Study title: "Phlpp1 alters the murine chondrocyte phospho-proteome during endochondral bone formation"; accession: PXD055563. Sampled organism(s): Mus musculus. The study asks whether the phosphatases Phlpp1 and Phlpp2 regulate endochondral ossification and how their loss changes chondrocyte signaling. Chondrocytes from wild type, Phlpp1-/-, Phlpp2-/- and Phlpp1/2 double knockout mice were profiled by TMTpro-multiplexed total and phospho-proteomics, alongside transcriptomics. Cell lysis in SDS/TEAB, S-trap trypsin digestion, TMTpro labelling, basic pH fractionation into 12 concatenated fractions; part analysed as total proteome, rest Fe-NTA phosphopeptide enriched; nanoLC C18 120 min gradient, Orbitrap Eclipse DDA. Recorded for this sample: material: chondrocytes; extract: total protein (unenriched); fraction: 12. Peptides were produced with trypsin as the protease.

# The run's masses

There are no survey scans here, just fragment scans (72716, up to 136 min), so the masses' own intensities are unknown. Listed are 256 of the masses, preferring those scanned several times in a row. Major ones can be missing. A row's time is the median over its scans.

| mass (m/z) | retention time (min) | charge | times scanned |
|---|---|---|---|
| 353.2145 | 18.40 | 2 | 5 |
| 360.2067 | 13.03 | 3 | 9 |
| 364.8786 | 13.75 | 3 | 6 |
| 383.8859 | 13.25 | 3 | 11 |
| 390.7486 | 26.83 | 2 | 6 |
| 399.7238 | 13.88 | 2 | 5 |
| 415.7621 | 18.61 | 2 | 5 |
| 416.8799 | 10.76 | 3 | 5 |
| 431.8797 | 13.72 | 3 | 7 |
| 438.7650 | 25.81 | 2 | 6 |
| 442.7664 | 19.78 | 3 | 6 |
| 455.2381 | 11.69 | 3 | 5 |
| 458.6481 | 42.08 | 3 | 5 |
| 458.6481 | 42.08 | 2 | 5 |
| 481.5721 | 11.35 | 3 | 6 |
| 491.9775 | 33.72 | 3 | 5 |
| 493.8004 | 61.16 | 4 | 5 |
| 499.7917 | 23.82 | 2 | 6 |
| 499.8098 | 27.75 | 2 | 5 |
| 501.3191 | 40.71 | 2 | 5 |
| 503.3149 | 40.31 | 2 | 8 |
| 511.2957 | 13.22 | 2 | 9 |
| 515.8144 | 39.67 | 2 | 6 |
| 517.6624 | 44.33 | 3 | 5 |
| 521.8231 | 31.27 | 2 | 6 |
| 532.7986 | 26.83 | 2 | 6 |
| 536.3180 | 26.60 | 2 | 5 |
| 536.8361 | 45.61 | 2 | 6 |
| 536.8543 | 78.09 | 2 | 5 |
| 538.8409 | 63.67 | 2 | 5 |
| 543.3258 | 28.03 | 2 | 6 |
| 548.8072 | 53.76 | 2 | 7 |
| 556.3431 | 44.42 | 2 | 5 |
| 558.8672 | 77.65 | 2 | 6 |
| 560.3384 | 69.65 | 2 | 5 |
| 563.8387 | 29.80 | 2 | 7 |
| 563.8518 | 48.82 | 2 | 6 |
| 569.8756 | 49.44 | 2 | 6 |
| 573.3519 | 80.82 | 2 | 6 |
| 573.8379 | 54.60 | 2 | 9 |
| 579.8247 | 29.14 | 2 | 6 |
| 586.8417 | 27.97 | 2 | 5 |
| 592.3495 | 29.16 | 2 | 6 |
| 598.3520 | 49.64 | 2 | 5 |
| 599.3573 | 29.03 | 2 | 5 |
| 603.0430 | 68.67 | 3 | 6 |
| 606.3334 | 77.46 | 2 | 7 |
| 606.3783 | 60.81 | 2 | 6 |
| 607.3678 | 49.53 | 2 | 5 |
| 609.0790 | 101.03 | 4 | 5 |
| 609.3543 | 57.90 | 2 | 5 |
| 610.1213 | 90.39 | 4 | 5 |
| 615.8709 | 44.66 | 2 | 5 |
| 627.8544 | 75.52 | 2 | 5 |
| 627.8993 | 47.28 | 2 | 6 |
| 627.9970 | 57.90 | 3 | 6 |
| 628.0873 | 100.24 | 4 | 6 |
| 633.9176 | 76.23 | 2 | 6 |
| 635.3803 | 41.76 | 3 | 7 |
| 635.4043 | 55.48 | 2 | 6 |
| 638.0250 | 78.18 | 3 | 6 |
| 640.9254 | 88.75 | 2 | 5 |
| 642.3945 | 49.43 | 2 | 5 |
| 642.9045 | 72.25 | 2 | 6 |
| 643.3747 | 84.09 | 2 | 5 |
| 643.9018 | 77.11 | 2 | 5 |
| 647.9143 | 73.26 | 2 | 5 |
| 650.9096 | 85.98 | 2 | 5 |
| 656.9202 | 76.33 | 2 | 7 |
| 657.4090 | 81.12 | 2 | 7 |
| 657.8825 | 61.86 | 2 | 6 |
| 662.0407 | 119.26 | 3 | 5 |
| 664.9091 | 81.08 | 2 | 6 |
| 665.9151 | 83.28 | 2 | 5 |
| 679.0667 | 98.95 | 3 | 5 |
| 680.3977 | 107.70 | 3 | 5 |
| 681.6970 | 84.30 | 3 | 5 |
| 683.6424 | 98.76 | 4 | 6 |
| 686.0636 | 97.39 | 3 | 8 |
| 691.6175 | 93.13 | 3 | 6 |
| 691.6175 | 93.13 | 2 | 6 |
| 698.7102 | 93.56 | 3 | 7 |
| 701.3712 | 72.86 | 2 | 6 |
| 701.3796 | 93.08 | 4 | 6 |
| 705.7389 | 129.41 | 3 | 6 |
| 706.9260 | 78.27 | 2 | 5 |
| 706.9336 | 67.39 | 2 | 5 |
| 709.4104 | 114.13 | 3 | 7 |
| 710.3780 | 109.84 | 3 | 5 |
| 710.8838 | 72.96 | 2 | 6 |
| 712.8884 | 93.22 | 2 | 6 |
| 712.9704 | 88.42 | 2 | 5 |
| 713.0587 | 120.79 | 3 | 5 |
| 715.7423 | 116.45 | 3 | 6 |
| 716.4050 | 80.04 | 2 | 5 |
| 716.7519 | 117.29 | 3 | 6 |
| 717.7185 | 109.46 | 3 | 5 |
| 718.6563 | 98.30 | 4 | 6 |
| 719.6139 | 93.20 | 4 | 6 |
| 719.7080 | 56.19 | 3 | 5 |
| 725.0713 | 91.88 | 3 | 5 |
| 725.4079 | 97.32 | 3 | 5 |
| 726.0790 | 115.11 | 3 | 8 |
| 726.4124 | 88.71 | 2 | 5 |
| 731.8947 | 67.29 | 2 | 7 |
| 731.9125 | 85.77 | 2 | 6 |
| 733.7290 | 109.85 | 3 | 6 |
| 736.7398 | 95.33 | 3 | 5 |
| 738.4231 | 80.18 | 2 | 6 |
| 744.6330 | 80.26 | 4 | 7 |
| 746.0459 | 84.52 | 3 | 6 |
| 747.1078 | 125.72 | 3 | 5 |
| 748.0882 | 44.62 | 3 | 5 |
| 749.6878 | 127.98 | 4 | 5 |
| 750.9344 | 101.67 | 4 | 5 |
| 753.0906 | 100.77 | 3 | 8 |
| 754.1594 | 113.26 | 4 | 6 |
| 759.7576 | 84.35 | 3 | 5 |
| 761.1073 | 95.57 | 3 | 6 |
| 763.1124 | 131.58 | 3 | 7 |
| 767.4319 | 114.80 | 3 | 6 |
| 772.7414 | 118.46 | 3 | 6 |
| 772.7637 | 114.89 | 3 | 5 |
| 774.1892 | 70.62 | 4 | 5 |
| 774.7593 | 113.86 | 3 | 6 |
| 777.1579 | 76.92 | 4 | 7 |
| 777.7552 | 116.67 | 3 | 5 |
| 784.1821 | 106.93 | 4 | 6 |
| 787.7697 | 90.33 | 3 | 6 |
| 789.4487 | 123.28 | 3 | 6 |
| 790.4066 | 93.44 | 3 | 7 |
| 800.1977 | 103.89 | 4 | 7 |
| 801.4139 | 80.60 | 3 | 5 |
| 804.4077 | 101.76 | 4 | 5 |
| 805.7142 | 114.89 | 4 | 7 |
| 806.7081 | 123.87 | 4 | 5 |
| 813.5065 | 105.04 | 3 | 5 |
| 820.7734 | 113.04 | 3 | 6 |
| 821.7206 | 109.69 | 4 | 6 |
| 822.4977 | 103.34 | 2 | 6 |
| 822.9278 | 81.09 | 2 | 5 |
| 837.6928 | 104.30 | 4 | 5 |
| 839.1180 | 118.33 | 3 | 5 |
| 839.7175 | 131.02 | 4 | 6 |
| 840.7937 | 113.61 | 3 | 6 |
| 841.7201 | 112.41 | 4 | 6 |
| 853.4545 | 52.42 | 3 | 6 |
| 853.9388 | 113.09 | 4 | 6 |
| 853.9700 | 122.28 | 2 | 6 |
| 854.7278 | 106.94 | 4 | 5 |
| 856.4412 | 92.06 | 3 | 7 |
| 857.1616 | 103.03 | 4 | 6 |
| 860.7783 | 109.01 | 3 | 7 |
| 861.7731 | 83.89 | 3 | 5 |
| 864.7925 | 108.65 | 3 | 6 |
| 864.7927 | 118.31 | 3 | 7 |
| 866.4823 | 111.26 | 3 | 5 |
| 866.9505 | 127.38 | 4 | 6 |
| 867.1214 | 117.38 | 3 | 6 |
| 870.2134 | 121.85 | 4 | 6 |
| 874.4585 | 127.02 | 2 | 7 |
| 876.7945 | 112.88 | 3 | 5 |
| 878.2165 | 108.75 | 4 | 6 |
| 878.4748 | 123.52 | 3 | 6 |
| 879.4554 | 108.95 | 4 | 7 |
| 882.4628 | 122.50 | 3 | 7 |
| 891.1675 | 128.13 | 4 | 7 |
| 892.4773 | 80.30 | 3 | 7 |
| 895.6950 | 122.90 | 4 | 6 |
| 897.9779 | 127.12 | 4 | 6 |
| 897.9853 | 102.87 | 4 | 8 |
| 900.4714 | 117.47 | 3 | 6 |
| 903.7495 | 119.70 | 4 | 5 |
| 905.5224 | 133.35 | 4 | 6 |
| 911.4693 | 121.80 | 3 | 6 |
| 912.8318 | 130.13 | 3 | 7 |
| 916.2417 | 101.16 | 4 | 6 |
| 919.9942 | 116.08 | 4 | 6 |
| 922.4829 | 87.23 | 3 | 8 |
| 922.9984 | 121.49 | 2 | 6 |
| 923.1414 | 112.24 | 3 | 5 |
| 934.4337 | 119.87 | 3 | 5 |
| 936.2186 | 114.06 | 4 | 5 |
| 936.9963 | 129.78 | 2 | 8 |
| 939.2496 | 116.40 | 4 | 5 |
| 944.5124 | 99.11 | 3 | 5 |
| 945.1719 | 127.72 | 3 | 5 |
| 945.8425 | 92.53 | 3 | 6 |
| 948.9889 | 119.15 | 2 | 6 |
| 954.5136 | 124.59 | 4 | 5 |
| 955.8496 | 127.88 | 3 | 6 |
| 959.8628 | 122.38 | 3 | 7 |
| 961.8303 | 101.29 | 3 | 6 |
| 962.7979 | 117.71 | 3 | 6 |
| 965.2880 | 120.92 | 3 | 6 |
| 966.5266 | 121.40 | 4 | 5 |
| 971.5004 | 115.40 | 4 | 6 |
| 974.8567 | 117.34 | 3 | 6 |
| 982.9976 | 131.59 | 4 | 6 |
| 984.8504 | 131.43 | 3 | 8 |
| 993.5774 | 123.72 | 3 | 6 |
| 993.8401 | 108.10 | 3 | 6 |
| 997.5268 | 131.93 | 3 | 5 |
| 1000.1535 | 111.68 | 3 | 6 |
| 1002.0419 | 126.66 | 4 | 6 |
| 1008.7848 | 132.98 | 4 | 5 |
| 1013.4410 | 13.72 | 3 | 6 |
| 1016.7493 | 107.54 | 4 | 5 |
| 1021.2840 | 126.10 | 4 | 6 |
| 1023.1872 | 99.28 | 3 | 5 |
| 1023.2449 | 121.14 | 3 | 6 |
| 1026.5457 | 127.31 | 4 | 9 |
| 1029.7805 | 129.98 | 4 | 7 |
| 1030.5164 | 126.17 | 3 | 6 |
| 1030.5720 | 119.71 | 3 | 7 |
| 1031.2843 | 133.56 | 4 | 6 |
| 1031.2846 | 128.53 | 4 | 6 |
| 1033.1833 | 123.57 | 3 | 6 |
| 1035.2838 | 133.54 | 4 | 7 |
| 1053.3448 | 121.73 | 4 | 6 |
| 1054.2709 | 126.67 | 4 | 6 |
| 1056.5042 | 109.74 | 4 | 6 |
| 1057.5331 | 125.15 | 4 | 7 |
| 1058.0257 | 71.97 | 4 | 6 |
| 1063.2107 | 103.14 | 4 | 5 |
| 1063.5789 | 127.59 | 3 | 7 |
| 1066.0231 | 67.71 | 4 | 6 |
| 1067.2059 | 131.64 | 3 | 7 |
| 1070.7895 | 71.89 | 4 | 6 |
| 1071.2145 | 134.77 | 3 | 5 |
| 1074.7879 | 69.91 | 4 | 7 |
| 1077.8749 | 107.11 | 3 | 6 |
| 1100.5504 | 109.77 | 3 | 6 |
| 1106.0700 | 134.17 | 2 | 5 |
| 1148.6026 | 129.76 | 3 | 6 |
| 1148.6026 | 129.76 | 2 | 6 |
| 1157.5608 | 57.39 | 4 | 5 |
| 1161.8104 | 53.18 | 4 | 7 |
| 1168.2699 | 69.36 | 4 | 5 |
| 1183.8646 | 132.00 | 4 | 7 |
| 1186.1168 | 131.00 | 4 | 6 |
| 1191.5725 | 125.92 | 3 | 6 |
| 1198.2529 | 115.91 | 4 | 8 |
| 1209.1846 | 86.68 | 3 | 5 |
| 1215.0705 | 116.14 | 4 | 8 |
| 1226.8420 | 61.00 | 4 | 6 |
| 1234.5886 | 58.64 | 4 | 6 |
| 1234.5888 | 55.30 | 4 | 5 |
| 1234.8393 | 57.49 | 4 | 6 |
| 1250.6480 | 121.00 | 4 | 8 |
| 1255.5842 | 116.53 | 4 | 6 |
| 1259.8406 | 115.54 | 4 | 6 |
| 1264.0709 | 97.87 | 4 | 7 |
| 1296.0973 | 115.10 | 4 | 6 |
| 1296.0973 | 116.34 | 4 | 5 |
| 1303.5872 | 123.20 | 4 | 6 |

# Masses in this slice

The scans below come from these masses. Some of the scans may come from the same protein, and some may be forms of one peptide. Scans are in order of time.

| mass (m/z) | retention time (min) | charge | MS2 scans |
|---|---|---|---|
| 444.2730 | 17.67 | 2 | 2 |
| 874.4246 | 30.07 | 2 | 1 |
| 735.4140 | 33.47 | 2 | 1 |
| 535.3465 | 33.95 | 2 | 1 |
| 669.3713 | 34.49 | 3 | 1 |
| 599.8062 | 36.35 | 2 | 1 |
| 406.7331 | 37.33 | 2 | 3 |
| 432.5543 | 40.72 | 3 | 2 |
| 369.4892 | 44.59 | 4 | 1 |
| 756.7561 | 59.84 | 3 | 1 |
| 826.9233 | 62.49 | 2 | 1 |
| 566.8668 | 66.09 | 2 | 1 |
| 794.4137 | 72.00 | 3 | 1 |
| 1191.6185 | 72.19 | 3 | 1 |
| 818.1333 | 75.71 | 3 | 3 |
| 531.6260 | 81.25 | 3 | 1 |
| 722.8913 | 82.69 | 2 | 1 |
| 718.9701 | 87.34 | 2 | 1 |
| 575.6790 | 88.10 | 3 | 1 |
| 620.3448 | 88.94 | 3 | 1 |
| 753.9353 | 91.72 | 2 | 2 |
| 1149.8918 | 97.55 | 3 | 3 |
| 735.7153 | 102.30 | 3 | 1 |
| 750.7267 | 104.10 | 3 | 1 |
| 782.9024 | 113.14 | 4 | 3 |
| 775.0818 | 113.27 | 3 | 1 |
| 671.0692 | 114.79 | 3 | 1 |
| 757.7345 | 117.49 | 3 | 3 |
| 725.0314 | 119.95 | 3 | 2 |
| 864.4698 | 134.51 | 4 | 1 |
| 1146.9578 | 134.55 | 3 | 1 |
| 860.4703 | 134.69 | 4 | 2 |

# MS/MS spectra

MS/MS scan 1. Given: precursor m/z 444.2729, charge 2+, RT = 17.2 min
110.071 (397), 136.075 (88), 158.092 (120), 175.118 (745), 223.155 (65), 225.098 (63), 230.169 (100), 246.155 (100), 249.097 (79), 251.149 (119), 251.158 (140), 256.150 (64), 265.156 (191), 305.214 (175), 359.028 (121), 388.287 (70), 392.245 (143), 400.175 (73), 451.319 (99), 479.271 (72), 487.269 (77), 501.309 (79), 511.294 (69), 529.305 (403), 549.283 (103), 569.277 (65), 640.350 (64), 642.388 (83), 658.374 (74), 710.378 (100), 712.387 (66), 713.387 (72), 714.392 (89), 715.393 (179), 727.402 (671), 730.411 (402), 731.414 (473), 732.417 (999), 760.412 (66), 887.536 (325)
Fragment matches: nothing assigned
Interpretation: no confident match

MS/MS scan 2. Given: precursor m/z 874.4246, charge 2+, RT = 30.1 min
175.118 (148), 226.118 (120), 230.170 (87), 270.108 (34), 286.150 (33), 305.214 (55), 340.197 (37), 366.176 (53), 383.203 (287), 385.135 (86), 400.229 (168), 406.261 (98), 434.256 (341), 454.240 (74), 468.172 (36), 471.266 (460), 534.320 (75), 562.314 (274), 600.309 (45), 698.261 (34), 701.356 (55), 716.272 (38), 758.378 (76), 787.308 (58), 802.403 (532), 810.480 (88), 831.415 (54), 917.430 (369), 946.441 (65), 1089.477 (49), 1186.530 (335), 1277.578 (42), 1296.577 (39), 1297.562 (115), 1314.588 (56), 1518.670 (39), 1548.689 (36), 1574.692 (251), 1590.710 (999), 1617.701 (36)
Fragment matches:
mz,ion
175.118,y1
400.229,y3
471.266,y4
600.309,y5
701.356,y6
802.403,y7
917.430,y8
1089.477,y10
1186.530,y11
1314.588,y12
434.256,b1
562.314,b2
831.415,b5
946.441,b6
1277.578,b9
286.150,y2-NH3
383.203,y3-NH3
454.240,y4-NH3
1296.577,y12-H2O
1297.562,y12-NH3
406.261,a1
534.320,a2
226.118,internal-QP
270.108,internal-PGD
385.135,internal-PGDD
305.214,tag ion
Interpretation: (+304.21)-EQPGDDTTEAPQR (confidence 0.99)
From: Protein OS-9 (Os9, Q8K2C7)

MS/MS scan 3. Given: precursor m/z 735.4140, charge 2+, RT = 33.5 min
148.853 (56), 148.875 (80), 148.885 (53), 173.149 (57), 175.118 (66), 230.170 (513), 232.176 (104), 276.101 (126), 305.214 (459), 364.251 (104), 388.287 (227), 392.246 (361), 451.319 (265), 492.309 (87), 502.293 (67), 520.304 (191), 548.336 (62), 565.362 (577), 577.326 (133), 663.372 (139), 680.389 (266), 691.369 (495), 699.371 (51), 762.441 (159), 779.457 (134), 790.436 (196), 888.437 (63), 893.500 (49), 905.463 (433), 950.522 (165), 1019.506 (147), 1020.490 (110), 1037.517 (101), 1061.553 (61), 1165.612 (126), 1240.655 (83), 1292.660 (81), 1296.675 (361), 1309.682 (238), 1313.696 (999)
Fragment matches:
mz,ion
451.319,y1
565.362,y2
680.389,y3
779.457,y4
893.500,y5
950.522,y6
392.246,b1
520.304,b2
577.326,b3
691.369,b4
790.436,b5
905.463,b6
1019.506,b7
548.336,y2-NH3
1061.553,y7-NH3
502.293,b2-H2O
888.437,b6-NH3
364.251,a1
492.309,a2
663.372,a4
762.441,a5
305.214,tag ion
Interpretation: (+304.21)-SQGNVDNK(+304.21) (confidence 0.99)
From: Mortality factor 4-like protein 2 (Morf4l2, Q9R0Q4)

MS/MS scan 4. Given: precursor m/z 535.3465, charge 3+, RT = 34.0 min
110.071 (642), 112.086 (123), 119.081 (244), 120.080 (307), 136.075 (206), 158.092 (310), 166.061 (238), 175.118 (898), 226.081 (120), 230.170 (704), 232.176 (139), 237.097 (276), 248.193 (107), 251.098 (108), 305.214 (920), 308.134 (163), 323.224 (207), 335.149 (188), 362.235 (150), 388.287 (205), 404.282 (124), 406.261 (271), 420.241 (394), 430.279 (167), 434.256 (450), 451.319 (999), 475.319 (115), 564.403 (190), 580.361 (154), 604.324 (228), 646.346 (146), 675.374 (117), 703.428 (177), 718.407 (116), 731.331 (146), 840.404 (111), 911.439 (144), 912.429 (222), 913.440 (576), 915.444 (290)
Fragment matches: nothing assigned
Interpretation: no confident match

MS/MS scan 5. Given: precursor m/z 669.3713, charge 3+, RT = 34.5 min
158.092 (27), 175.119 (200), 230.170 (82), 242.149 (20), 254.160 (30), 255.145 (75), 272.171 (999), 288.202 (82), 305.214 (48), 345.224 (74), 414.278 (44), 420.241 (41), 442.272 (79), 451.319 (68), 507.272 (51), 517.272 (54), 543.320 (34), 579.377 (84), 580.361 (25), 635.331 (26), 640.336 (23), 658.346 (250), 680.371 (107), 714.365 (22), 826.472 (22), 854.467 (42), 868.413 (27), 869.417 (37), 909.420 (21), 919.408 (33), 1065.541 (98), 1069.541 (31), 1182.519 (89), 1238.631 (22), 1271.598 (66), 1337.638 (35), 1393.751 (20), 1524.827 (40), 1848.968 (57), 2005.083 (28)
Fragment matches:
mz,ion
451.319,y1
579.377,y3
507.272,b2
714.365,b8++
305.214,tag ion
Interpretation: (+304.21)-SDGNK(+304.21)DSN(+0.98)GAK(+304.21) (confidence 0.30) / (+304.21)-HSELYHELNQK(+304.21) (confidence 0.20)
Another sequence also explains some of the peaks.
From: KN motif and ankyrin repeat domains 1 (Kank1, E9Q238), if the peptide is right

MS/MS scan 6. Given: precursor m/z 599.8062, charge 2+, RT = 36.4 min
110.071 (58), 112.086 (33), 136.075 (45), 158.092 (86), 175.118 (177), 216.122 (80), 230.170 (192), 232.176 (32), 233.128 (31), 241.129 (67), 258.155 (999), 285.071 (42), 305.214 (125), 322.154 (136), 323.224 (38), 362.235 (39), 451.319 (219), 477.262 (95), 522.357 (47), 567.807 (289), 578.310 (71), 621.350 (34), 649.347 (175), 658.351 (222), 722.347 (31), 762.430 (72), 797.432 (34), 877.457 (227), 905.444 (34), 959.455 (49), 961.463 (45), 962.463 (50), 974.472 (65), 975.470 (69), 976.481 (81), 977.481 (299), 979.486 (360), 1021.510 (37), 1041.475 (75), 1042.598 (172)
Fragment matches:
mz,ion
175.118,y1
322.154,y2
722.347,y6
362.235,b1
477.262,b2
578.310,b3
649.347,b4
762.430,b5
877.457,b6
158.092,y1-NH3
258.155,y2-CH4SO
658.351,y6-CH4SO
621.350,a4
567.807,p-CH4SO++
112.086,immonium R-NH3
305.214,tag ion
Interpretation: (+304.21)-GDTALDM(+15.99)R (confidence 0.99)
From: DNA repair protein RAD50 (Rad50, P70388)

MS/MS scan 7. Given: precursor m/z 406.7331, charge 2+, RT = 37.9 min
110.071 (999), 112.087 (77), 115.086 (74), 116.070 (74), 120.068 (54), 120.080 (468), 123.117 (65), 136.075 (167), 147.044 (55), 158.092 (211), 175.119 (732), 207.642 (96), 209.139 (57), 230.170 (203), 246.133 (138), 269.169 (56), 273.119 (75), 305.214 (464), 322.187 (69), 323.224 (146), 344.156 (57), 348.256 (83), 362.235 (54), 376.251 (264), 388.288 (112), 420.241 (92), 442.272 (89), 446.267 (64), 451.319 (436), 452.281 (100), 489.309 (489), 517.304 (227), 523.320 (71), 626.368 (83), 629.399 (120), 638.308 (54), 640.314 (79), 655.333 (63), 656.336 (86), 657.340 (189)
Fragment matches: nothing assigned
Interpretation: unidentified

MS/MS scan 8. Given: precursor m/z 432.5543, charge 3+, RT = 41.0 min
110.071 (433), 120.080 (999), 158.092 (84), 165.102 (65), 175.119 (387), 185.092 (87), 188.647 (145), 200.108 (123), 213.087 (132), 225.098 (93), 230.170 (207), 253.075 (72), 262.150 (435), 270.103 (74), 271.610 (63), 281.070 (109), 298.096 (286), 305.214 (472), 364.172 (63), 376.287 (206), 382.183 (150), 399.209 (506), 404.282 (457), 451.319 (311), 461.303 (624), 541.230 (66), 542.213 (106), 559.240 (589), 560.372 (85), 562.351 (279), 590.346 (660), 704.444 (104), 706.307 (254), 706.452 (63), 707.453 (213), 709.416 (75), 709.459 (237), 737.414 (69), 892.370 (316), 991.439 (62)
Fragment matches:
mz,ion
175.119,y1
262.150,y2
399.209,y3
200.108,y3++
559.240,y4
706.307,y5
892.370,y7
404.282,b1
461.303,b2
590.346,b3
737.414,b4
158.092,y1-NH3
382.183,y3-NH3
541.230,y4-H2O
542.213,y4-NH3
271.610,y4-NH3++
376.287,a1
562.351,a3
709.416,a4
225.098,internal-HS
270.103,internal-C(+57.02)H-CO
298.096,internal-C(+57.02)H
110.071,immonium H
120.080,immonium F
305.214,tag ion
Interpretation: (+304.21)-VGEFC(+57.02)HSR (confidence 0.99)
From: Ubiquitin-like modifier-activating enzyme 1 (Uba1, Q02053)

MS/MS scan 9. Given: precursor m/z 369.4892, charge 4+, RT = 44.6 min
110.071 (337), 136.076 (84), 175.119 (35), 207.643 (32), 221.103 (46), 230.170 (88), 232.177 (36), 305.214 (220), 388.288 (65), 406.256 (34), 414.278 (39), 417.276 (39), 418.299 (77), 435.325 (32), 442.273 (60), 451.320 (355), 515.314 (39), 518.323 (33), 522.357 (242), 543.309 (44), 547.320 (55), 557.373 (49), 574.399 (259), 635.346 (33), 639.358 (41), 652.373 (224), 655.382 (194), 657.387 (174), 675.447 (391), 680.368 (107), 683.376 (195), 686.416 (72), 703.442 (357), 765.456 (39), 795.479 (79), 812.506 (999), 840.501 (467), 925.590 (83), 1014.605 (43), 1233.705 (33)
Fragment matches:
mz,ion
451.320,y1
522.357,y2
418.299,b1
574.399,b2
703.442,b3
840.501,b4
442.273,y5-H2O++
557.373,b2-NH3
686.416,b3-NH3
675.447,a3
812.506,a4
110.071,immonium H
305.214,tag ion
Interpretation: (+304.21)-LREHLAK(+304.21) (confidence 0.99)
From: Hypoxia up-regulated protein 1 (Hyou1, Q9JKR6) (or a close relative)

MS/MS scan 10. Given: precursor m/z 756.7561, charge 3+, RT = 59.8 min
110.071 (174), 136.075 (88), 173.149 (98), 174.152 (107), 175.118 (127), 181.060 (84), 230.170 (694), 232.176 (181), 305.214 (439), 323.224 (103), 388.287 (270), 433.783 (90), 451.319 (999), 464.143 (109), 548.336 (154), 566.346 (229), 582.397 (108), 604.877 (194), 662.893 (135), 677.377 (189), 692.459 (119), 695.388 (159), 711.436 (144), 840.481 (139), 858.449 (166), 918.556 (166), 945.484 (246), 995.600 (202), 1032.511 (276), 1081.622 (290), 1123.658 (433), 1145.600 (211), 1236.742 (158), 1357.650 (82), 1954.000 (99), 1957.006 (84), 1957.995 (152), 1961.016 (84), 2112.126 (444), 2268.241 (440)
Fragment matches:
mz,ion
451.319,y1
566.346,y2
695.388,y3
858.449,y4
945.484,y5
1032.511,y6
1145.600,y7
433.783,b2++
995.600,b3
1123.658,b4
1236.742,b5
548.336,y2-H2O
677.377,y3-H2O
2268.241,p
136.075,immonium Y
305.214,tag ion
Interpretation: (+304.21)-K(+304.21)EEQLSSYEDK(+304.21) (confidence 0.99)
From: DNA repair protein RAD50 (Rad50, P70388)

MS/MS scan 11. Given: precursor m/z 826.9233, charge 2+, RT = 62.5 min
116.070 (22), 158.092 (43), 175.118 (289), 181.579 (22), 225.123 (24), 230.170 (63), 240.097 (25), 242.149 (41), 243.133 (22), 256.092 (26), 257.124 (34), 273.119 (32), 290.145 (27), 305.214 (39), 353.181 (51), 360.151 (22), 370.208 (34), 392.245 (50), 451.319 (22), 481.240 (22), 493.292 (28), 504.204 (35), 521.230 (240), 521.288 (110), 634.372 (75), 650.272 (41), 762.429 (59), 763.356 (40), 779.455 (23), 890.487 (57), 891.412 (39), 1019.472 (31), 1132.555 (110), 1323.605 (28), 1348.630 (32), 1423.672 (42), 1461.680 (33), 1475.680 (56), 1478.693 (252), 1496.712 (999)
Fragment matches:
mz,ion
175.118,y1
290.145,y2
521.230,y5
650.272,y6
763.356,y7
891.412,y8
1019.472,y9
1132.555,y10
392.245,b1
521.288,b2
634.372,b3
762.429,b4
890.487,b5
158.092,y1-NH3
273.119,y2-NH3
360.151,y3-NH3
504.204,y5-NH3
493.292,a2
225.123,internal-EL-H2O
242.149,internal-LQ
243.133,internal-EL
257.124,internal-QQ
370.208,internal-LQQ
305.214,tag ion
Interpretation: (+304.21)-SELQQLEGSSDR (confidence 0.99)
From: DNA repair protein RAD50 (Rad50, P70388)

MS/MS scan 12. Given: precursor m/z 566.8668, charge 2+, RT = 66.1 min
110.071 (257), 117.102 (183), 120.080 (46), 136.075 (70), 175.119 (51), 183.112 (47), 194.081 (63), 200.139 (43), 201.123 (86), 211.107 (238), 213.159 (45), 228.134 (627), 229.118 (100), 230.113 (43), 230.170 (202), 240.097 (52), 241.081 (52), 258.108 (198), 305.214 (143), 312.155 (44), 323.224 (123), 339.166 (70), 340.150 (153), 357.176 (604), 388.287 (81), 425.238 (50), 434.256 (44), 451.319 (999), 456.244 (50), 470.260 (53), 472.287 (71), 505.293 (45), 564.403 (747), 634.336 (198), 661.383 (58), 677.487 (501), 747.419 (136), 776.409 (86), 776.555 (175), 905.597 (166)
Fragment matches:
mz,ion
451.319,y1
564.403,y2
677.487,y3
776.555,y4
905.597,y5
228.134,b2
357.176,b3
456.244,b4
211.107,b2-NH3
339.166,b3-H2O
340.150,b3-NH3
200.139,a2
201.123,internal-EV-CO
213.159,internal-VL
229.118,internal-EV
230.113,internal-QE-CO
240.097,internal-QE-H2O
258.108,internal-QE
470.260,internal-QEVL
305.214,tag ion
Interpretation: VQEVLLK(+304.21) (confidence 0.99)
From: Hypoxia up-regulated protein 1 (Hyou1, Q9JKR6)

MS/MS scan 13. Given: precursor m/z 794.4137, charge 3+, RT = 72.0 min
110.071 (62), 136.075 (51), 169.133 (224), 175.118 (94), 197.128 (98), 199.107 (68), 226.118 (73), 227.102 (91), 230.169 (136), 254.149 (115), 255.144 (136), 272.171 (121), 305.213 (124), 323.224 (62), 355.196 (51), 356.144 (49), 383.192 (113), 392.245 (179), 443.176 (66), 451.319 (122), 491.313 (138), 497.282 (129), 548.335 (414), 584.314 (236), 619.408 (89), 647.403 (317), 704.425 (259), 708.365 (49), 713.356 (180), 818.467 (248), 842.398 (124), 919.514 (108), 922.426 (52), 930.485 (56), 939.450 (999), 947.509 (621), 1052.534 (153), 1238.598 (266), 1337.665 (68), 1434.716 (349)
Fragment matches:
mz,ion
175.118,y1
272.171,y2
497.282,y4
584.314,y5
713.356,y6
842.398,y7
939.450,y8
1052.534,y9
1238.598,y11
1337.665,y12
1434.716,y13
392.245,b1
491.313,b2
548.335,b3
647.403,b4
704.425,b5
818.467,b6
947.509,b7
255.144,y2-NH3
922.426,y8-NH3
930.485,b7-NH3
619.408,a4
919.514,a7
169.133,internal-PV-CO
197.128,internal-PV
199.107,internal-EP-CO
226.118,internal-PQ
227.102,internal-EP
254.149,internal-PVG
356.144,internal-PEE
383.192,internal-EPVG
443.176,internal-PEES
305.213,tag ion
Interpretation: (+304.21)-SVGVGNEPVGELPEESPQPR (confidence 0.99)
From: KN motif and ankyrin repeat domains 1 (Kank1, E9Q238)

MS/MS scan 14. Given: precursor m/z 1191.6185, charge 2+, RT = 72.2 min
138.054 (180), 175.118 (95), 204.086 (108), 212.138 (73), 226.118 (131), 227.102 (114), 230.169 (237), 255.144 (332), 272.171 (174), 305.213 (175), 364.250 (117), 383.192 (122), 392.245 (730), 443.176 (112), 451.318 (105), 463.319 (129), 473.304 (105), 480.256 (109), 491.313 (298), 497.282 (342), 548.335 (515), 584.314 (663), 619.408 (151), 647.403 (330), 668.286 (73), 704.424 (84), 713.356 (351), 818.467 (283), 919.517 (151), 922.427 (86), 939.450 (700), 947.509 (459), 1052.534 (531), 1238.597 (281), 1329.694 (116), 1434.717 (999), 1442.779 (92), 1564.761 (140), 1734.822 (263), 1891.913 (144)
Fragment matches:
mz,ion
175.118,y1
272.171,y2
497.282,y4
584.314,y5
713.356,y6
939.450,y8
1052.534,y9
1238.597,y11
1434.717,y13
1734.822,y16
392.245,b1
491.313,b2
548.335,b3
647.403,b4
704.424,b5
818.467,b6
947.509,b7
1329.694,b11
1442.779,b12
255.144,y2-NH3
480.256,y4-NH3
922.427,y8-NH3
473.304,b2-H2O
364.250,a1
463.319,a2
619.408,a4
919.517,a7
226.118,internal-PQ
227.102,internal-EP
383.192,internal-EPVG
443.176,internal-PEES
668.286,internal-PEESPQ
305.213,tag ion
Interpretation: (+304.21)-SVGVGNEPVGELPEESPQPR at M+1 (confidence 0.99)
From: KN motif and ankyrin repeat domains 1 (Kank1, E9Q238)

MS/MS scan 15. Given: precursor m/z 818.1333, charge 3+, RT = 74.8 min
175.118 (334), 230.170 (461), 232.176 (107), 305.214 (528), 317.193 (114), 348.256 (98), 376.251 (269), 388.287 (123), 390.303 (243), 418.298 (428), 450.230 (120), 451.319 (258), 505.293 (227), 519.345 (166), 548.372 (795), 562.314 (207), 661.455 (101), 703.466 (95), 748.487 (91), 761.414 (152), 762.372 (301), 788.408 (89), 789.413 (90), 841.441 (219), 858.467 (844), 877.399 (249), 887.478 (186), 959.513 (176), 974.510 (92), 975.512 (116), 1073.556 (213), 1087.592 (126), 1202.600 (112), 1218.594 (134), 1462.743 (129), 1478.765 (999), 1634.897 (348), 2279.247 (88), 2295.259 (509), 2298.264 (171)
Fragment matches:
mz,ion
175.118,y1
450.230,y4
761.414,y7
858.467,y8
959.513,y9
1073.556,y10
1202.600,y11
1634.897,y12
418.298,b1
519.345,b2
703.466,b4
841.441,y8-NH3
390.303,a1
305.214,tag ion
Interpretation: (+304.21)-LTLADK(+304.21)ENTPPTLSSTR (confidence 0.99)
From: Ribonucleoside-diphosphate reductase subunit M2 (Rrm2, P11157)

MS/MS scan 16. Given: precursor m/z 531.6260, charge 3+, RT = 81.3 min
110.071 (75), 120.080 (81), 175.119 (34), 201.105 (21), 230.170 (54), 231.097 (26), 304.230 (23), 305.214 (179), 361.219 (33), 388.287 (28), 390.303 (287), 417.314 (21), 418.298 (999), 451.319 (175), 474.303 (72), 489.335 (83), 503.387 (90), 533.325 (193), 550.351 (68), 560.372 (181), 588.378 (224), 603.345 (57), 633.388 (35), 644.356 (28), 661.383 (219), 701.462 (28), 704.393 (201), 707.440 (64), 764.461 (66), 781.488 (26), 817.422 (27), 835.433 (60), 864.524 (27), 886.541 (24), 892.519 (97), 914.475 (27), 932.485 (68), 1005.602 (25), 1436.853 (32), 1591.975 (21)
Fragment matches:
mz,ion
175.119,y1
361.219,y3
474.303,y4
603.345,y5
704.393,y6
835.433,y7
932.485,y8
418.298,b1
533.325,b2
661.383,b3
817.422,y7-H2O
914.475,y8-H2O
644.356,b3-NH3
390.303,a1
633.388,a3
231.097,internal-TE
305.214,tag ion
Interpretation: (+304.21)-LDQPMTEIVSR (confidence 0.99)
From: Ubiquitin-like modifier-activating enzyme 1 (Uba1, Q02053)
Probably co-isolated: (+304.21)-LAAFGQLHK(+304.21) [z=3] - y1 451.319, b2 489.335, b3 560.372, y2 588.378, y3 701.462, b4 707.440, b5 764.461, y5 886.541, b6 892.519, b7 1005.602

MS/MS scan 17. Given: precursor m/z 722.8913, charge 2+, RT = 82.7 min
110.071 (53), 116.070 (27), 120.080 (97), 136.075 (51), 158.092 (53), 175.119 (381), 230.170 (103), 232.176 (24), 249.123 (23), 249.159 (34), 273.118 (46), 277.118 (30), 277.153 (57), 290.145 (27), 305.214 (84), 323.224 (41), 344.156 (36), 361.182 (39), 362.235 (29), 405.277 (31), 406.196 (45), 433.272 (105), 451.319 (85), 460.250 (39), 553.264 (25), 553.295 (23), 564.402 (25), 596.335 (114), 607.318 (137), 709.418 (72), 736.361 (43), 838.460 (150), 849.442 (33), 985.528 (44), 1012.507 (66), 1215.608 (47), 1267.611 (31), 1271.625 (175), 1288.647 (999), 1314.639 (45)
Fragment matches:
mz,ion
175.119,y1
290.145,y2
361.182,y3
460.250,y4
607.318,y5
736.361,y6
849.442,y7
1012.507,y8
433.272,b1
596.335,b2
709.418,b3
838.460,b4
985.528,b5
158.092,y1-NH3
273.118,y2-NH3
344.156,y3-NH3
405.277,a1
249.123,internal-EF-CO
249.159,internal-YI-CO
277.118,internal-EF
277.153,internal-YI
406.196,internal-YIE
553.264,internal-YIEF
120.080,immonium F
136.075,immonium Y
305.214,tag ion
Interpretation: (+304.21)-QYIEFVADR (confidence 0.99)
From: Ribonucleoside-diphosphate reductase subunit M2 (Rrm2, P11157) (or a close relative)

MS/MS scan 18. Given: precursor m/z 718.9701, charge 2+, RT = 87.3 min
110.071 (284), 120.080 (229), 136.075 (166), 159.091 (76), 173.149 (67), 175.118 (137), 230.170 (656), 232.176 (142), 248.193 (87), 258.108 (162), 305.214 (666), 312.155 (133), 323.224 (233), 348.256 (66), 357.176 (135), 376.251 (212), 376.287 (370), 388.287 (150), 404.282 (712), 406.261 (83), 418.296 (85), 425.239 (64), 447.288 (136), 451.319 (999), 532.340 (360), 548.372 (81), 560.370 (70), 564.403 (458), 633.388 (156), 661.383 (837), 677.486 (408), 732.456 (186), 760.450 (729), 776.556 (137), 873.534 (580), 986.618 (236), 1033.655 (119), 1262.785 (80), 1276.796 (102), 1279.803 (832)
Against scan 12, the neutral mass is about 304.21 Da heavier. Shared peaks include scan 12's y1, y2, y3 and y4. Moved by the same mass: scan 12's b2 to 532.340, b3 to 661.383, b4 to 760.450.
Fragment matches:
mz,ion
451.319,y1
564.403,y2
677.486,y3
776.556,y4
1033.655,y6
404.282,b1
532.340,b2
661.383,b3
760.450,b4
873.534,b5
986.618,b6
376.287,a1
633.388,a3
732.456,a4
258.108,internal-QE
357.176,internal-QEV
305.214,tag ion
Interpretation: (+304.21)-VQEVLLK(+304.21) (confidence 0.99)
From: Hypoxia up-regulated protein 1 (Hyou1, Q9JKR6)

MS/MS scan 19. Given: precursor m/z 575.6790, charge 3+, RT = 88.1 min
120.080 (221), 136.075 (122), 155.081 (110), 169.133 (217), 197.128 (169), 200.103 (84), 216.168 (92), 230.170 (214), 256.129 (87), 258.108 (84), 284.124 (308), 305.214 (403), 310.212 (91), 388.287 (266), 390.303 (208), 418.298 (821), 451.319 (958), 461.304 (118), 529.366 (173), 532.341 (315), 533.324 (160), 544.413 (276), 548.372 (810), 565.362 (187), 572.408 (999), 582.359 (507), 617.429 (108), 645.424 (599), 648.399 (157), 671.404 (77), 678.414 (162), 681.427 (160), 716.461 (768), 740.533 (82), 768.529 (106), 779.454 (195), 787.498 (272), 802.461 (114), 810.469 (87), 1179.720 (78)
Fragment matches:
mz,ion
451.319,y1
582.359,y2
681.427,y3
810.469,y4
418.298,b1
532.341,b3
645.424,b4
716.461,b5
787.498,b6
390.303,a1
617.429,a4
200.103,internal-AQ
258.108,internal-QE
305.214,tag ion
Interpretation: (+304.21)-IGGLAAQEVMK(+304.21) (confidence 0.99)
From: Ubiquitin-like modifier-activating enzyme 1 (Uba1, Q02053)

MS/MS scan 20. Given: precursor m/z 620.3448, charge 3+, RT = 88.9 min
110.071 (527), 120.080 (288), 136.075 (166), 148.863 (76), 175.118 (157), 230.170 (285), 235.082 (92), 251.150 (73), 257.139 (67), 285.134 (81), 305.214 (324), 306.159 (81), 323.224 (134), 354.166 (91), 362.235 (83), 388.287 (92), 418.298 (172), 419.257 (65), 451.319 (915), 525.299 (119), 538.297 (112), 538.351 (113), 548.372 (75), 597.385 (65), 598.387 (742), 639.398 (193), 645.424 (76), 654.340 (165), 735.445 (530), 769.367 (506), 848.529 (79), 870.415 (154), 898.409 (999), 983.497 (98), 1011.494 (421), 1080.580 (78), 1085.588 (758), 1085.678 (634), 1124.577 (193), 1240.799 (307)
Fragment matches:
mz,ion
451.319,y1
598.387,y2
735.445,y3
848.529,y4
362.235,b1
525.299,b2
654.340,b3
769.367,b4
898.409,b5
1011.494,b6
1124.577,b7
870.415,a5
983.497,a6
251.150,internal-LH
257.139,internal-HF-CO
285.134,internal-HF
110.071,immonium H
120.080,immonium F
136.075,immonium Y
305.214,tag ion
Interpretation: (+304.21)-GYEDEILHFK(+304.21) (confidence 0.99)
From: DNA repair protein RAD50 (Rad50, P70388)

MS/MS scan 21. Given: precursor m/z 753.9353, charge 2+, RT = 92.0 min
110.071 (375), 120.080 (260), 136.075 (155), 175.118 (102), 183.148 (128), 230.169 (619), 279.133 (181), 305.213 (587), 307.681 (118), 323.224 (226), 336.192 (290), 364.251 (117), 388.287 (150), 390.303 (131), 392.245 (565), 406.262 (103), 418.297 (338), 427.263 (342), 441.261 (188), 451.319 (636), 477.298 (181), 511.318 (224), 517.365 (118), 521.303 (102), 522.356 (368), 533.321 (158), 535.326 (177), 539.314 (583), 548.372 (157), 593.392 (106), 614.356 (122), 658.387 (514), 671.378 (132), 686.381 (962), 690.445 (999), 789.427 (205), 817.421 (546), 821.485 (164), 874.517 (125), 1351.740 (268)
Fragment matches:
mz,ion
451.319,y1
522.356,y2
593.392,y3
690.445,y4
821.485,y5
392.245,b1
539.314,b2
686.381,b3
817.421,b4
521.303,b2-H2O
364.251,a1
511.318,a2
658.387,a3
789.427,a4
120.080,immonium F
305.213,tag ion
Interpretation: (+304.21)-SFFMPAAK(+304.21) (confidence 0.99)
From: Ubiquitin-like modifier-activating enzyme 1 (Uba1, Q02053)

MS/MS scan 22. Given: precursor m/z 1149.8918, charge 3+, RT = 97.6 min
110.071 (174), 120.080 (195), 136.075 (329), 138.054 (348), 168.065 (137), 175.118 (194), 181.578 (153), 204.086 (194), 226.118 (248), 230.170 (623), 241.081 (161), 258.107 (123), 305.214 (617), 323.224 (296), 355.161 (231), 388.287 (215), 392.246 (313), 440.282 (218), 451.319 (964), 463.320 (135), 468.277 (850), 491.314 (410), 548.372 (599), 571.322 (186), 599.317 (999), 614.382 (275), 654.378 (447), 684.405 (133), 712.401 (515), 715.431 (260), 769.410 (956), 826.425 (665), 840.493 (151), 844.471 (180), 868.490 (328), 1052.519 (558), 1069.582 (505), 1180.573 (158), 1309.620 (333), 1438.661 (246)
Fragment matches:
mz,ion
451.319,y1
614.382,y2
715.431,y3
844.471,y4
1069.582,y6
392.246,b1
491.314,b2
654.378,b3
769.410,b4
826.425,b5
1052.519,b7
1180.573,b8
1309.620,b9
1438.661,b10
463.320,a2
226.118,internal-PQ
258.107,internal-EQ
355.161,internal-PEQ
120.080,immonium F
136.075,immonium Y
305.214,tag ion
Interpretation: (+304.21)-SVYDGPEQEEYSTFVIDDPQETYK(+304.21) (confidence 0.99)
From: Ras GTPase-activating protein 3 (Rasa3, Q60790)

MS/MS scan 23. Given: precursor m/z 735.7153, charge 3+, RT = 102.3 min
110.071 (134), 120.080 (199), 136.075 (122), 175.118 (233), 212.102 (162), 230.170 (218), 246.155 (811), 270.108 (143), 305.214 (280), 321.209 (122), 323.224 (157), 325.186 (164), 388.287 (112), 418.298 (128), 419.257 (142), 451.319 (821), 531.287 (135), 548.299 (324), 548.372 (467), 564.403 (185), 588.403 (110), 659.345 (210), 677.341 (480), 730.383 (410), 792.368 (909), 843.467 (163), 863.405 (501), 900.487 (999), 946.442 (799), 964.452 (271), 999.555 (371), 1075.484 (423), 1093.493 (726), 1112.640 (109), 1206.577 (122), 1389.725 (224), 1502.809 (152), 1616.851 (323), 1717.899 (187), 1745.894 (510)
Fragment matches:
mz,ion
175.118,y1
246.155,y2
531.287,y5
659.345,y6
730.383,y7
843.467,y8
900.487,y9
999.555,y10
1112.640,y11
419.257,b1
548.299,b2
677.341,b3
792.368,b4
863.405,b5
964.452,b6
1093.493,b7
1206.577,b8
1745.894,b14
946.442,b6-H2O
1075.484,b7-H2O
1717.899,a14
305.214,tag ion
Interpretation: (+304.21)-NEEDATELVGLAQAVN(+0.98)AR (confidence 0.98)
From: Ubiquitin-like modifier-activating enzyme 1 (Uba1, Q02053)

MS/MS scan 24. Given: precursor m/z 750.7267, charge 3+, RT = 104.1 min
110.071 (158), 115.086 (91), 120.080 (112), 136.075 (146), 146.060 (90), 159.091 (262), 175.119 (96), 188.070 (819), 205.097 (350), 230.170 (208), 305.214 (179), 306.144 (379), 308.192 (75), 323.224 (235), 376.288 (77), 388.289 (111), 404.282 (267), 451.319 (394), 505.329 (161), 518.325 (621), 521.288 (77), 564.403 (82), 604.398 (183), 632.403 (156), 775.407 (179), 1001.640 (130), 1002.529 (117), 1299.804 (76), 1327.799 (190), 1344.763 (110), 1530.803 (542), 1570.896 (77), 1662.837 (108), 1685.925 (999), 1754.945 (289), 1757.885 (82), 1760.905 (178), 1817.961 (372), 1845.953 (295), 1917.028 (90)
Fragment matches:
mz,ion
205.097,y1
306.144,y2
505.329,b2
604.398,b3
1001.640,b6
1327.799,b9
1570.896,b11
1685.925,b12
1845.953,b13
1299.804,a9
1817.961,a13
159.091,immonium W
305.214,tag ion
Interpretation: (+304.21)-SLVLQRPQTWGDC(+57.02)VTW (confidence 0.99)
From: Ubiquitin-like modifier-activating enzyme 1 (Uba1, Q02053)

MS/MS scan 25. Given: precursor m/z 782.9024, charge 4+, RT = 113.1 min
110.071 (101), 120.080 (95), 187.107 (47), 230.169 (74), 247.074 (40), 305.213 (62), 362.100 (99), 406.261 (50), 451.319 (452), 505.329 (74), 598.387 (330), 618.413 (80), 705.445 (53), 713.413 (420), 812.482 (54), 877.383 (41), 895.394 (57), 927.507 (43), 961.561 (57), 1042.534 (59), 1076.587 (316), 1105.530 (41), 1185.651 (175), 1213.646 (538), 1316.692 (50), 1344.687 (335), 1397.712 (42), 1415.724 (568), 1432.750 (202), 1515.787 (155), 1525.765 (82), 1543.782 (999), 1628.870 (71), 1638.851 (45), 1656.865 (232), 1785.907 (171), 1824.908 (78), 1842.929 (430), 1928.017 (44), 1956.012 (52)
Fragment matches:
mz,ion
451.319,y1
598.387,y2
713.413,y3
812.482,y4
927.507,y5
1042.534,y6
406.261,b1
505.329,b2
618.413,b3
705.445,b4
961.561,b7
1076.587,b8
1213.646,b9
1344.687,b10
1415.724,b11
1543.782,b12
1656.865,b13
1785.907,b14
1842.929,b15
1956.012,b16
1397.712,b11-H2O
1525.765,b12-H2O
1638.851,b13-H2O
1824.908,b15-H2O
1185.651,a9
1316.692,a10
1515.787,a12
1628.870,a13
1928.017,a16
247.074,internal-MD
362.100,internal-MDD
110.071,immonium H
120.080,immonium F
305.213,tag ion
Interpretation: (+304.21)-TVLSANADHMAQIEGLMDDVDFK(+304.21) (confidence 0.99)
From: Hypoxia up-regulated protein 1 (Hyou1, Q9JKR6)

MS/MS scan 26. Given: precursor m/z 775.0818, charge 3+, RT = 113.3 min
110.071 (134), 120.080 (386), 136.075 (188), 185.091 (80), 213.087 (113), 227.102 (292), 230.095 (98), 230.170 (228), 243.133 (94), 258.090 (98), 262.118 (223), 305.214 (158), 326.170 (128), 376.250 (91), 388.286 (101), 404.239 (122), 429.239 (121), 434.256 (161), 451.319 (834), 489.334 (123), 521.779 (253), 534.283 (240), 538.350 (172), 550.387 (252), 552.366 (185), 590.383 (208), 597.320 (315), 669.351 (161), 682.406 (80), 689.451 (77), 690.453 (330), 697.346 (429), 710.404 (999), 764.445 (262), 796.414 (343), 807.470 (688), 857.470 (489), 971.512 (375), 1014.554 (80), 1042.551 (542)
Fragment matches:
mz,ion
451.319,y1
550.387,y2
807.470,y4
404.239,y4++
434.256,b1
597.320,b2
710.404,b3
857.470,b4
971.512,b5
1042.551,b6
682.406,a3
1014.554,a6
230.095,internal-PC(+57.02)-CO
243.133,internal-IE
258.090,internal-PC(+57.02)
262.118,internal-FN
120.080,immonium F
136.075,immonium Y
305.214,tag ion
Interpretation: (+304.21)-EYLFNAIETMPC(+57.02)VK(+304.21) (confidence 0.99)
From: Ribonucleoside-diphosphate reductase subunit M2 (Rrm2, P11157)

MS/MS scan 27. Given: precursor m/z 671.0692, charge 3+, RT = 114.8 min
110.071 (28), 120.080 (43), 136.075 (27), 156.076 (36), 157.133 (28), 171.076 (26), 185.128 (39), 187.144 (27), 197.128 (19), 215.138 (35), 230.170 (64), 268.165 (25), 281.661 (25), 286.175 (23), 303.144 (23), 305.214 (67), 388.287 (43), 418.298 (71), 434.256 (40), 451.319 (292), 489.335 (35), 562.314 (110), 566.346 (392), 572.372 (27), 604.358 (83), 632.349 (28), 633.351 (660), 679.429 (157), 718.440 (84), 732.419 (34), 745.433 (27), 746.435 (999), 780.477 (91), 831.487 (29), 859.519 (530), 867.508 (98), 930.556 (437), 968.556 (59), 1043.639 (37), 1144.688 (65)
Fragment matches:
mz,ion
451.319,y1
566.346,y2
679.429,y3
780.477,y4
867.508,y5
968.556,y6
434.256,b1
562.314,b2
633.351,b3
746.435,b4
859.519,b5
930.556,b6
1043.639,b7
1144.688,b8
718.440,a4
157.133,internal-AI-CO
185.128,internal-AI
187.144,internal-LT-CO
197.128,internal-LT-H2O
215.138,internal-LT
268.165,internal-ALT-H2O
286.175,internal-ALT
305.214,tag ion
Interpretation: (+304.21)-EQAILALTSTLDK(+304.21) (confidence 0.99)
From: Protein OS-9 (Os9, Q8K2C7)

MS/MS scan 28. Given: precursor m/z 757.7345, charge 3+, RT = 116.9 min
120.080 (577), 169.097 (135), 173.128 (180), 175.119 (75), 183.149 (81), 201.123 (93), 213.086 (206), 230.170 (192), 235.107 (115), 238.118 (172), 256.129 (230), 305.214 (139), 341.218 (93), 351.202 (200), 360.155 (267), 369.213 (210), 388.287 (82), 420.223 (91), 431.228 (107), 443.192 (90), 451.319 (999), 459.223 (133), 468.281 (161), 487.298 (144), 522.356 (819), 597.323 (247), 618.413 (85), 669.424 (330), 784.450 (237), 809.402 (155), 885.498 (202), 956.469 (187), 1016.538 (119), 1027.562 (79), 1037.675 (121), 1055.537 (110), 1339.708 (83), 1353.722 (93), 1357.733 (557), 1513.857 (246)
Fragment matches:
mz,ion
451.319,y1
522.356,y2
669.424,y3
784.450,y4
885.498,y5
1016.538,y6
201.123,b2
369.213,b4
351.202,b4-H2O
173.128,a2
341.218,a4
169.097,internal-PA
213.086,internal-PD
238.118,internal-PAS-H2O
256.129,internal-PAS
360.155,internal-PDF
459.223,internal-PDFV
468.281,internal-PASLV
597.323,internal-PASLVE
120.080,immonium F
305.214,tag ion
Interpretation: SLPASLVEPDFVMTDFAK(+304.21) (confidence 0.90)
From: Ubiquitin-like modifier-activating enzyme 1 (Uba1, Q02053)

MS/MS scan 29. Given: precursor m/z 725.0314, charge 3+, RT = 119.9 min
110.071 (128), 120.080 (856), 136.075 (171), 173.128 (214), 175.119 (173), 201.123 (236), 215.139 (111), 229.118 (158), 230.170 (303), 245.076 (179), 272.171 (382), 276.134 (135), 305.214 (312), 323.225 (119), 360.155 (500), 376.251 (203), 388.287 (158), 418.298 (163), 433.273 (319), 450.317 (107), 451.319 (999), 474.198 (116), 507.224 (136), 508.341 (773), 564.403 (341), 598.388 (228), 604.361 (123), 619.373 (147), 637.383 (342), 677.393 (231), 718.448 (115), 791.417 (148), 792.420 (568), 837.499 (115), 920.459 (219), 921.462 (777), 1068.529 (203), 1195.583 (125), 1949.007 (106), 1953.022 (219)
Fragment matches:
mz,ion
451.319,y1
508.341,y2
637.383,y3
837.499,y5
229.118,b2
619.373,y3-H2O
201.123,a2
360.155,internal-PFD
474.198,internal-NPFD
507.224,internal-PFDF
120.080,immonium F
305.214,tag ion
Interpretation: VENPFDFMENISLEGK(+304.21) (confidence 0.90)
From: Ribonucleoside-diphosphate reductase subunit M2 (Rrm2, P11157)

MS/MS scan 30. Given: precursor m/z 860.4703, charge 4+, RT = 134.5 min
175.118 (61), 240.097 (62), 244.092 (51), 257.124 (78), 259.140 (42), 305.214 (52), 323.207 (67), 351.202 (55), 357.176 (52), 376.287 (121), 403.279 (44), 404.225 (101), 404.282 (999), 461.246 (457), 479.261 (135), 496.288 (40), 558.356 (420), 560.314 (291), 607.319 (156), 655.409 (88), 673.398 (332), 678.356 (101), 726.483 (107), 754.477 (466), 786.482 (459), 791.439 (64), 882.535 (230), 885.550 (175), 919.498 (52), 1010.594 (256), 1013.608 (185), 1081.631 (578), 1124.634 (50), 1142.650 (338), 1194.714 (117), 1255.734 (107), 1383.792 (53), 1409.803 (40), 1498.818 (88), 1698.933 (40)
Fragment matches:
mz,ion
175.118,y1
404.225,y4
461.246,y5
560.314,y6
673.398,y7
786.482,y8
885.550,y9
1013.608,y10
1142.650,y11
1255.734,y12
1383.792,y13
1498.818,y14
1698.933,y16
404.282,b1
558.356,b3
655.409,b4
754.477,b5
882.535,b6
1010.594,b7
1081.631,b8
1194.714,b9
1409.803,b11
259.140,y2-NH3
1124.634,y11-H2O
376.287,a1
726.483,a5
244.092,internal-DQ
257.124,internal-QQ
351.202,internal-PGPV
357.176,internal-LDQ
479.261,internal-PGPVQ
607.319,internal-PGPVQQ
305.214,tag ion
Interpretation: (+304.21)-VPGPVQQALQSAEMSLDQIEQVILVGGATR (confidence 0.99)
From: Hypoxia up-regulated protein 1 (Hyou1, Q9JKR6)

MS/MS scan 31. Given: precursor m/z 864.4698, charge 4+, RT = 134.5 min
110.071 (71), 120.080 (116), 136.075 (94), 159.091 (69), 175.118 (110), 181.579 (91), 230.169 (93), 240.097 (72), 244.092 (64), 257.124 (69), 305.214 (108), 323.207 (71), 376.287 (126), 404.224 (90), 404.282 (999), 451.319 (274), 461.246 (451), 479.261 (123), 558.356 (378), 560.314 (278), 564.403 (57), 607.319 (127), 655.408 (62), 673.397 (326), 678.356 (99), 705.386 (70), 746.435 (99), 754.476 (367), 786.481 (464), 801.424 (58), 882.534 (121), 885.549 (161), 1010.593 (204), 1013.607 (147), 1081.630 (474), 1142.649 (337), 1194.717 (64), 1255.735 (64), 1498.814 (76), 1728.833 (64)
Relative to scan 30, the neutral mass is about 16.00 Da heavier. Shared peaks include scan 30's y6, y7, y8, y9, y10, y11, y12 and y14.
Fragment matches:
mz,ion
175.118,y1
404.224,y4
461.246,y5
560.314,y6
673.397,y7
786.481,y8
885.549,y9
1013.607,y10
1142.649,y11
1255.735,y12
1498.814,y14
404.282,b1
558.356,b3
655.408,b4
754.476,b5
882.534,b6
1010.593,b7
1081.630,b8
1194.717,b9
376.287,a1
244.092,internal-DQ
257.124,internal-QQ
479.261,internal-PGPVQ
607.319,internal-PGPVQQ
305.214,tag ion
Interpretation: (+304.21)-VPGPVQQALQSAEM(+15.99)SLDQIEQVILVGGATR (confidence 0.99)
From: Hypoxia up-regulated protein 1 (Hyou1, Q9JKR6)

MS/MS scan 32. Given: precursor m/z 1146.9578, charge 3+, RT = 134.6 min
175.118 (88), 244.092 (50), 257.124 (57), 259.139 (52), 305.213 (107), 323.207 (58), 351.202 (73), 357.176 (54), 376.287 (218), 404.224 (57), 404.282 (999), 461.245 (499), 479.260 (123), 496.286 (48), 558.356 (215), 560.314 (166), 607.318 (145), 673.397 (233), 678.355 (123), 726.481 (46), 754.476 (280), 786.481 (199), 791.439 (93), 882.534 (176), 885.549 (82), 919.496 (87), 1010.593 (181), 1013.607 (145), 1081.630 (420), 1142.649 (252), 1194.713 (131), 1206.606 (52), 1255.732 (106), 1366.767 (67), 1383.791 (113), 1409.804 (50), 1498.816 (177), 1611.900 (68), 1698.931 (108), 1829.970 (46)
Same neutral mass as scan 30, in a different charge state and at about the same time. Shared peaks include that scan's y8, y9, y10, y11, y12, y13, y14 and y16.
Fragment matches:
mz,ion
175.118,y1
404.224,y4
461.245,y5
560.314,y6
673.397,y7
786.481,y8
885.549,y9
1013.607,y10
1142.649,y11
1255.732,y12
1383.791,y13
1498.816,y14
1611.900,y15
1698.931,y16
1829.970,y17
404.282,b1
558.356,b3
754.476,b5
882.534,b6
1010.593,b7
1081.630,b8
1194.713,b9
1409.804,b11
259.139,y2-NH3
1366.767,y13-NH3
376.287,a1
726.481,a5
244.092,internal-DQ
257.124,internal-QQ
351.202,internal-PGPV
357.176,internal-LDQ
479.260,internal-PGPVQ
607.318,internal-PGPVQQ
305.213,tag ion
Interpretation: (+304.21)-VPGPVQQALQSAEMSLDQIEQVILVGGATR (confidence 0.99)
From: Hypoxia up-regulated protein 1 (Hyou1, Q9JKR6)

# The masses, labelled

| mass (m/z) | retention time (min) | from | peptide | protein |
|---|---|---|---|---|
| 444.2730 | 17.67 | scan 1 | unlabelled | - |
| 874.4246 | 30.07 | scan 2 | (+304.21)-EQPGDDTTEAPQR | Os9 |
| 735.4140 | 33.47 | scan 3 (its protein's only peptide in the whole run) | (+304.21)-SQGNVDNK(+304.21) | Morf4l2 (rests on one peptide) |
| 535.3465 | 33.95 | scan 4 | unlabelled | - |
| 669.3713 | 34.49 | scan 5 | (+304.21)-SDGNK(+304.21)DSN(+0.98)GAK(+304.21) (only a guess) | Kank1, if the peptide is right |
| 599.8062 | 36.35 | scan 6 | (+304.21)-GDTALDM(+15.99)R | Rad50 |
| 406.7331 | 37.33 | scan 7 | unlabelled | - |
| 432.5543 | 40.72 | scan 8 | (+304.21)-VGEFC(+57.02)HSR | Uba1 |
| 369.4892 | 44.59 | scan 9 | (+304.21)-LREHLAK(+304.21) | Hyou1 (or a close relative) |
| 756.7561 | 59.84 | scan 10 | (+304.21)-K(+304.21)EEQLSSYEDK(+304.21) | Rad50 |
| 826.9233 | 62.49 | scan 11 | (+304.21)-SELQQLEGSSDR | Rad50 |
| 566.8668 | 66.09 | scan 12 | VQEVLLK(+304.21) | Hyou1 |
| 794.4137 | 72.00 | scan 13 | (+304.21)-SVGVGNEPVGELPEESPQPR | Kank1 |
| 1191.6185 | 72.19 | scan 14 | (+304.21)-SVGVGNEPVGELPEESPQPR at M+1 | Kank1 |
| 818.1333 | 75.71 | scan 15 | (+304.21)-LTLADK(+304.21)ENTPPTLSSTR | Rrm2 |
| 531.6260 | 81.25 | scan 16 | (+304.21)-LDQPMTEIVSR | Uba1 |
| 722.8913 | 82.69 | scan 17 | (+304.21)-QYIEFVADR | Rrm2 (or a close relative) |
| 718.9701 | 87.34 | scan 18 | (+304.21)-VQEVLLK(+304.21) | Hyou1 |
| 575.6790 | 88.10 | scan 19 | (+304.21)-IGGLAAQEVMK(+304.21) | Uba1 |
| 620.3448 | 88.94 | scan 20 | (+304.21)-GYEDEILHFK(+304.21) | Rad50 |
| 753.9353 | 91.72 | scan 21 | (+304.21)-SFFMPAAK(+304.21) | Uba1 |
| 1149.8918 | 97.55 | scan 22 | (+304.21)-SVYDGPEQEEYSTFVIDDPQETYK(+304.21) | Rasa3 |
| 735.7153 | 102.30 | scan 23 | (+304.21)-NEEDATELVGLAQAVN(+0.98)AR | Uba1 |
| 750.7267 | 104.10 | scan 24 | (+304.21)-SLVLQRPQTWGDC(+57.02)VTW | Uba1 |
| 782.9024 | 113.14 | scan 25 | (+304.21)-TVLSANADHMAQIEGLMDDVDFK(+304.21) | Hyou1 |
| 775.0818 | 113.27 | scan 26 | (+304.21)-EYLFNAIETMPC(+57.02)VK(+304.21) | Rrm2 |
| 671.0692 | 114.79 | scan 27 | (+304.21)-EQAILALTSTLDK(+304.21) | Os9 |
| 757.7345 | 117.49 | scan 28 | SLPASLVEPDFVMTDFAK(+304.21) | Uba1 |
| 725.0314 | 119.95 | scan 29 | VENPFDFMENISLEGK(+304.21) | Rrm2 |
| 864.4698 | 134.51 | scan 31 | (+304.21)-VPGPVQQALQSAEM(+15.99)SLDQIEQVILVGGATR | Hyou1 |
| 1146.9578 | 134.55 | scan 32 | (+304.21)-VPGPVQQALQSAEMSLDQIEQVILVGGATR | Hyou1 |
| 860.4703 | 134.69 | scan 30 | (+304.21)-VPGPVQQALQSAEMSLDQIEQVILVGGATR | Hyou1 |

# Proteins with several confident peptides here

- Scans 2 and 27: 2 peptides of Protein OS-9 (Os9, Q8K2C7). These scans cover residues 384-396 and 492-504 of its 672 residues.
- Scans 6, 10, 11 and 20: 4 peptides of DNA repair protein RAD50 (Rad50, P70388). These scans cover residues 462-473, 618-628, 1080-1089 and 1191-1198 of its 1312 residues.
- Scans 8, 16, 19, 21, 23, 24 and 28: 7 peptides of Ubiquitin-like modifier-activating enzyme 1 (Uba1, Q02053). These scans cover residues 175-182, 305-322, 351-368, 401-411, 694-709, 999-1006 and 1011-1021 of its 1058 residues.
- Scans 9, 12, 18, 25, 30, 31 and 32: 4 peptides of Hypoxia up-regulated protein 1 (Hyou1, Q9JKR6). These scans cover residues 279-285, 318-340, 359-388 and 392-398 of its 999 residues. 1 of the peptides could also come from a close relative.
- Scans 15, 17, 26 and 29: 4 peptides of Ribonucleoside-diphosphate reductase subunit M2 (Rrm2, P11157). These scans cover residues 25-41, 192-205, 323-331 and 344-359 of its 390 residues. 1 of the peptides could also come from a close relative.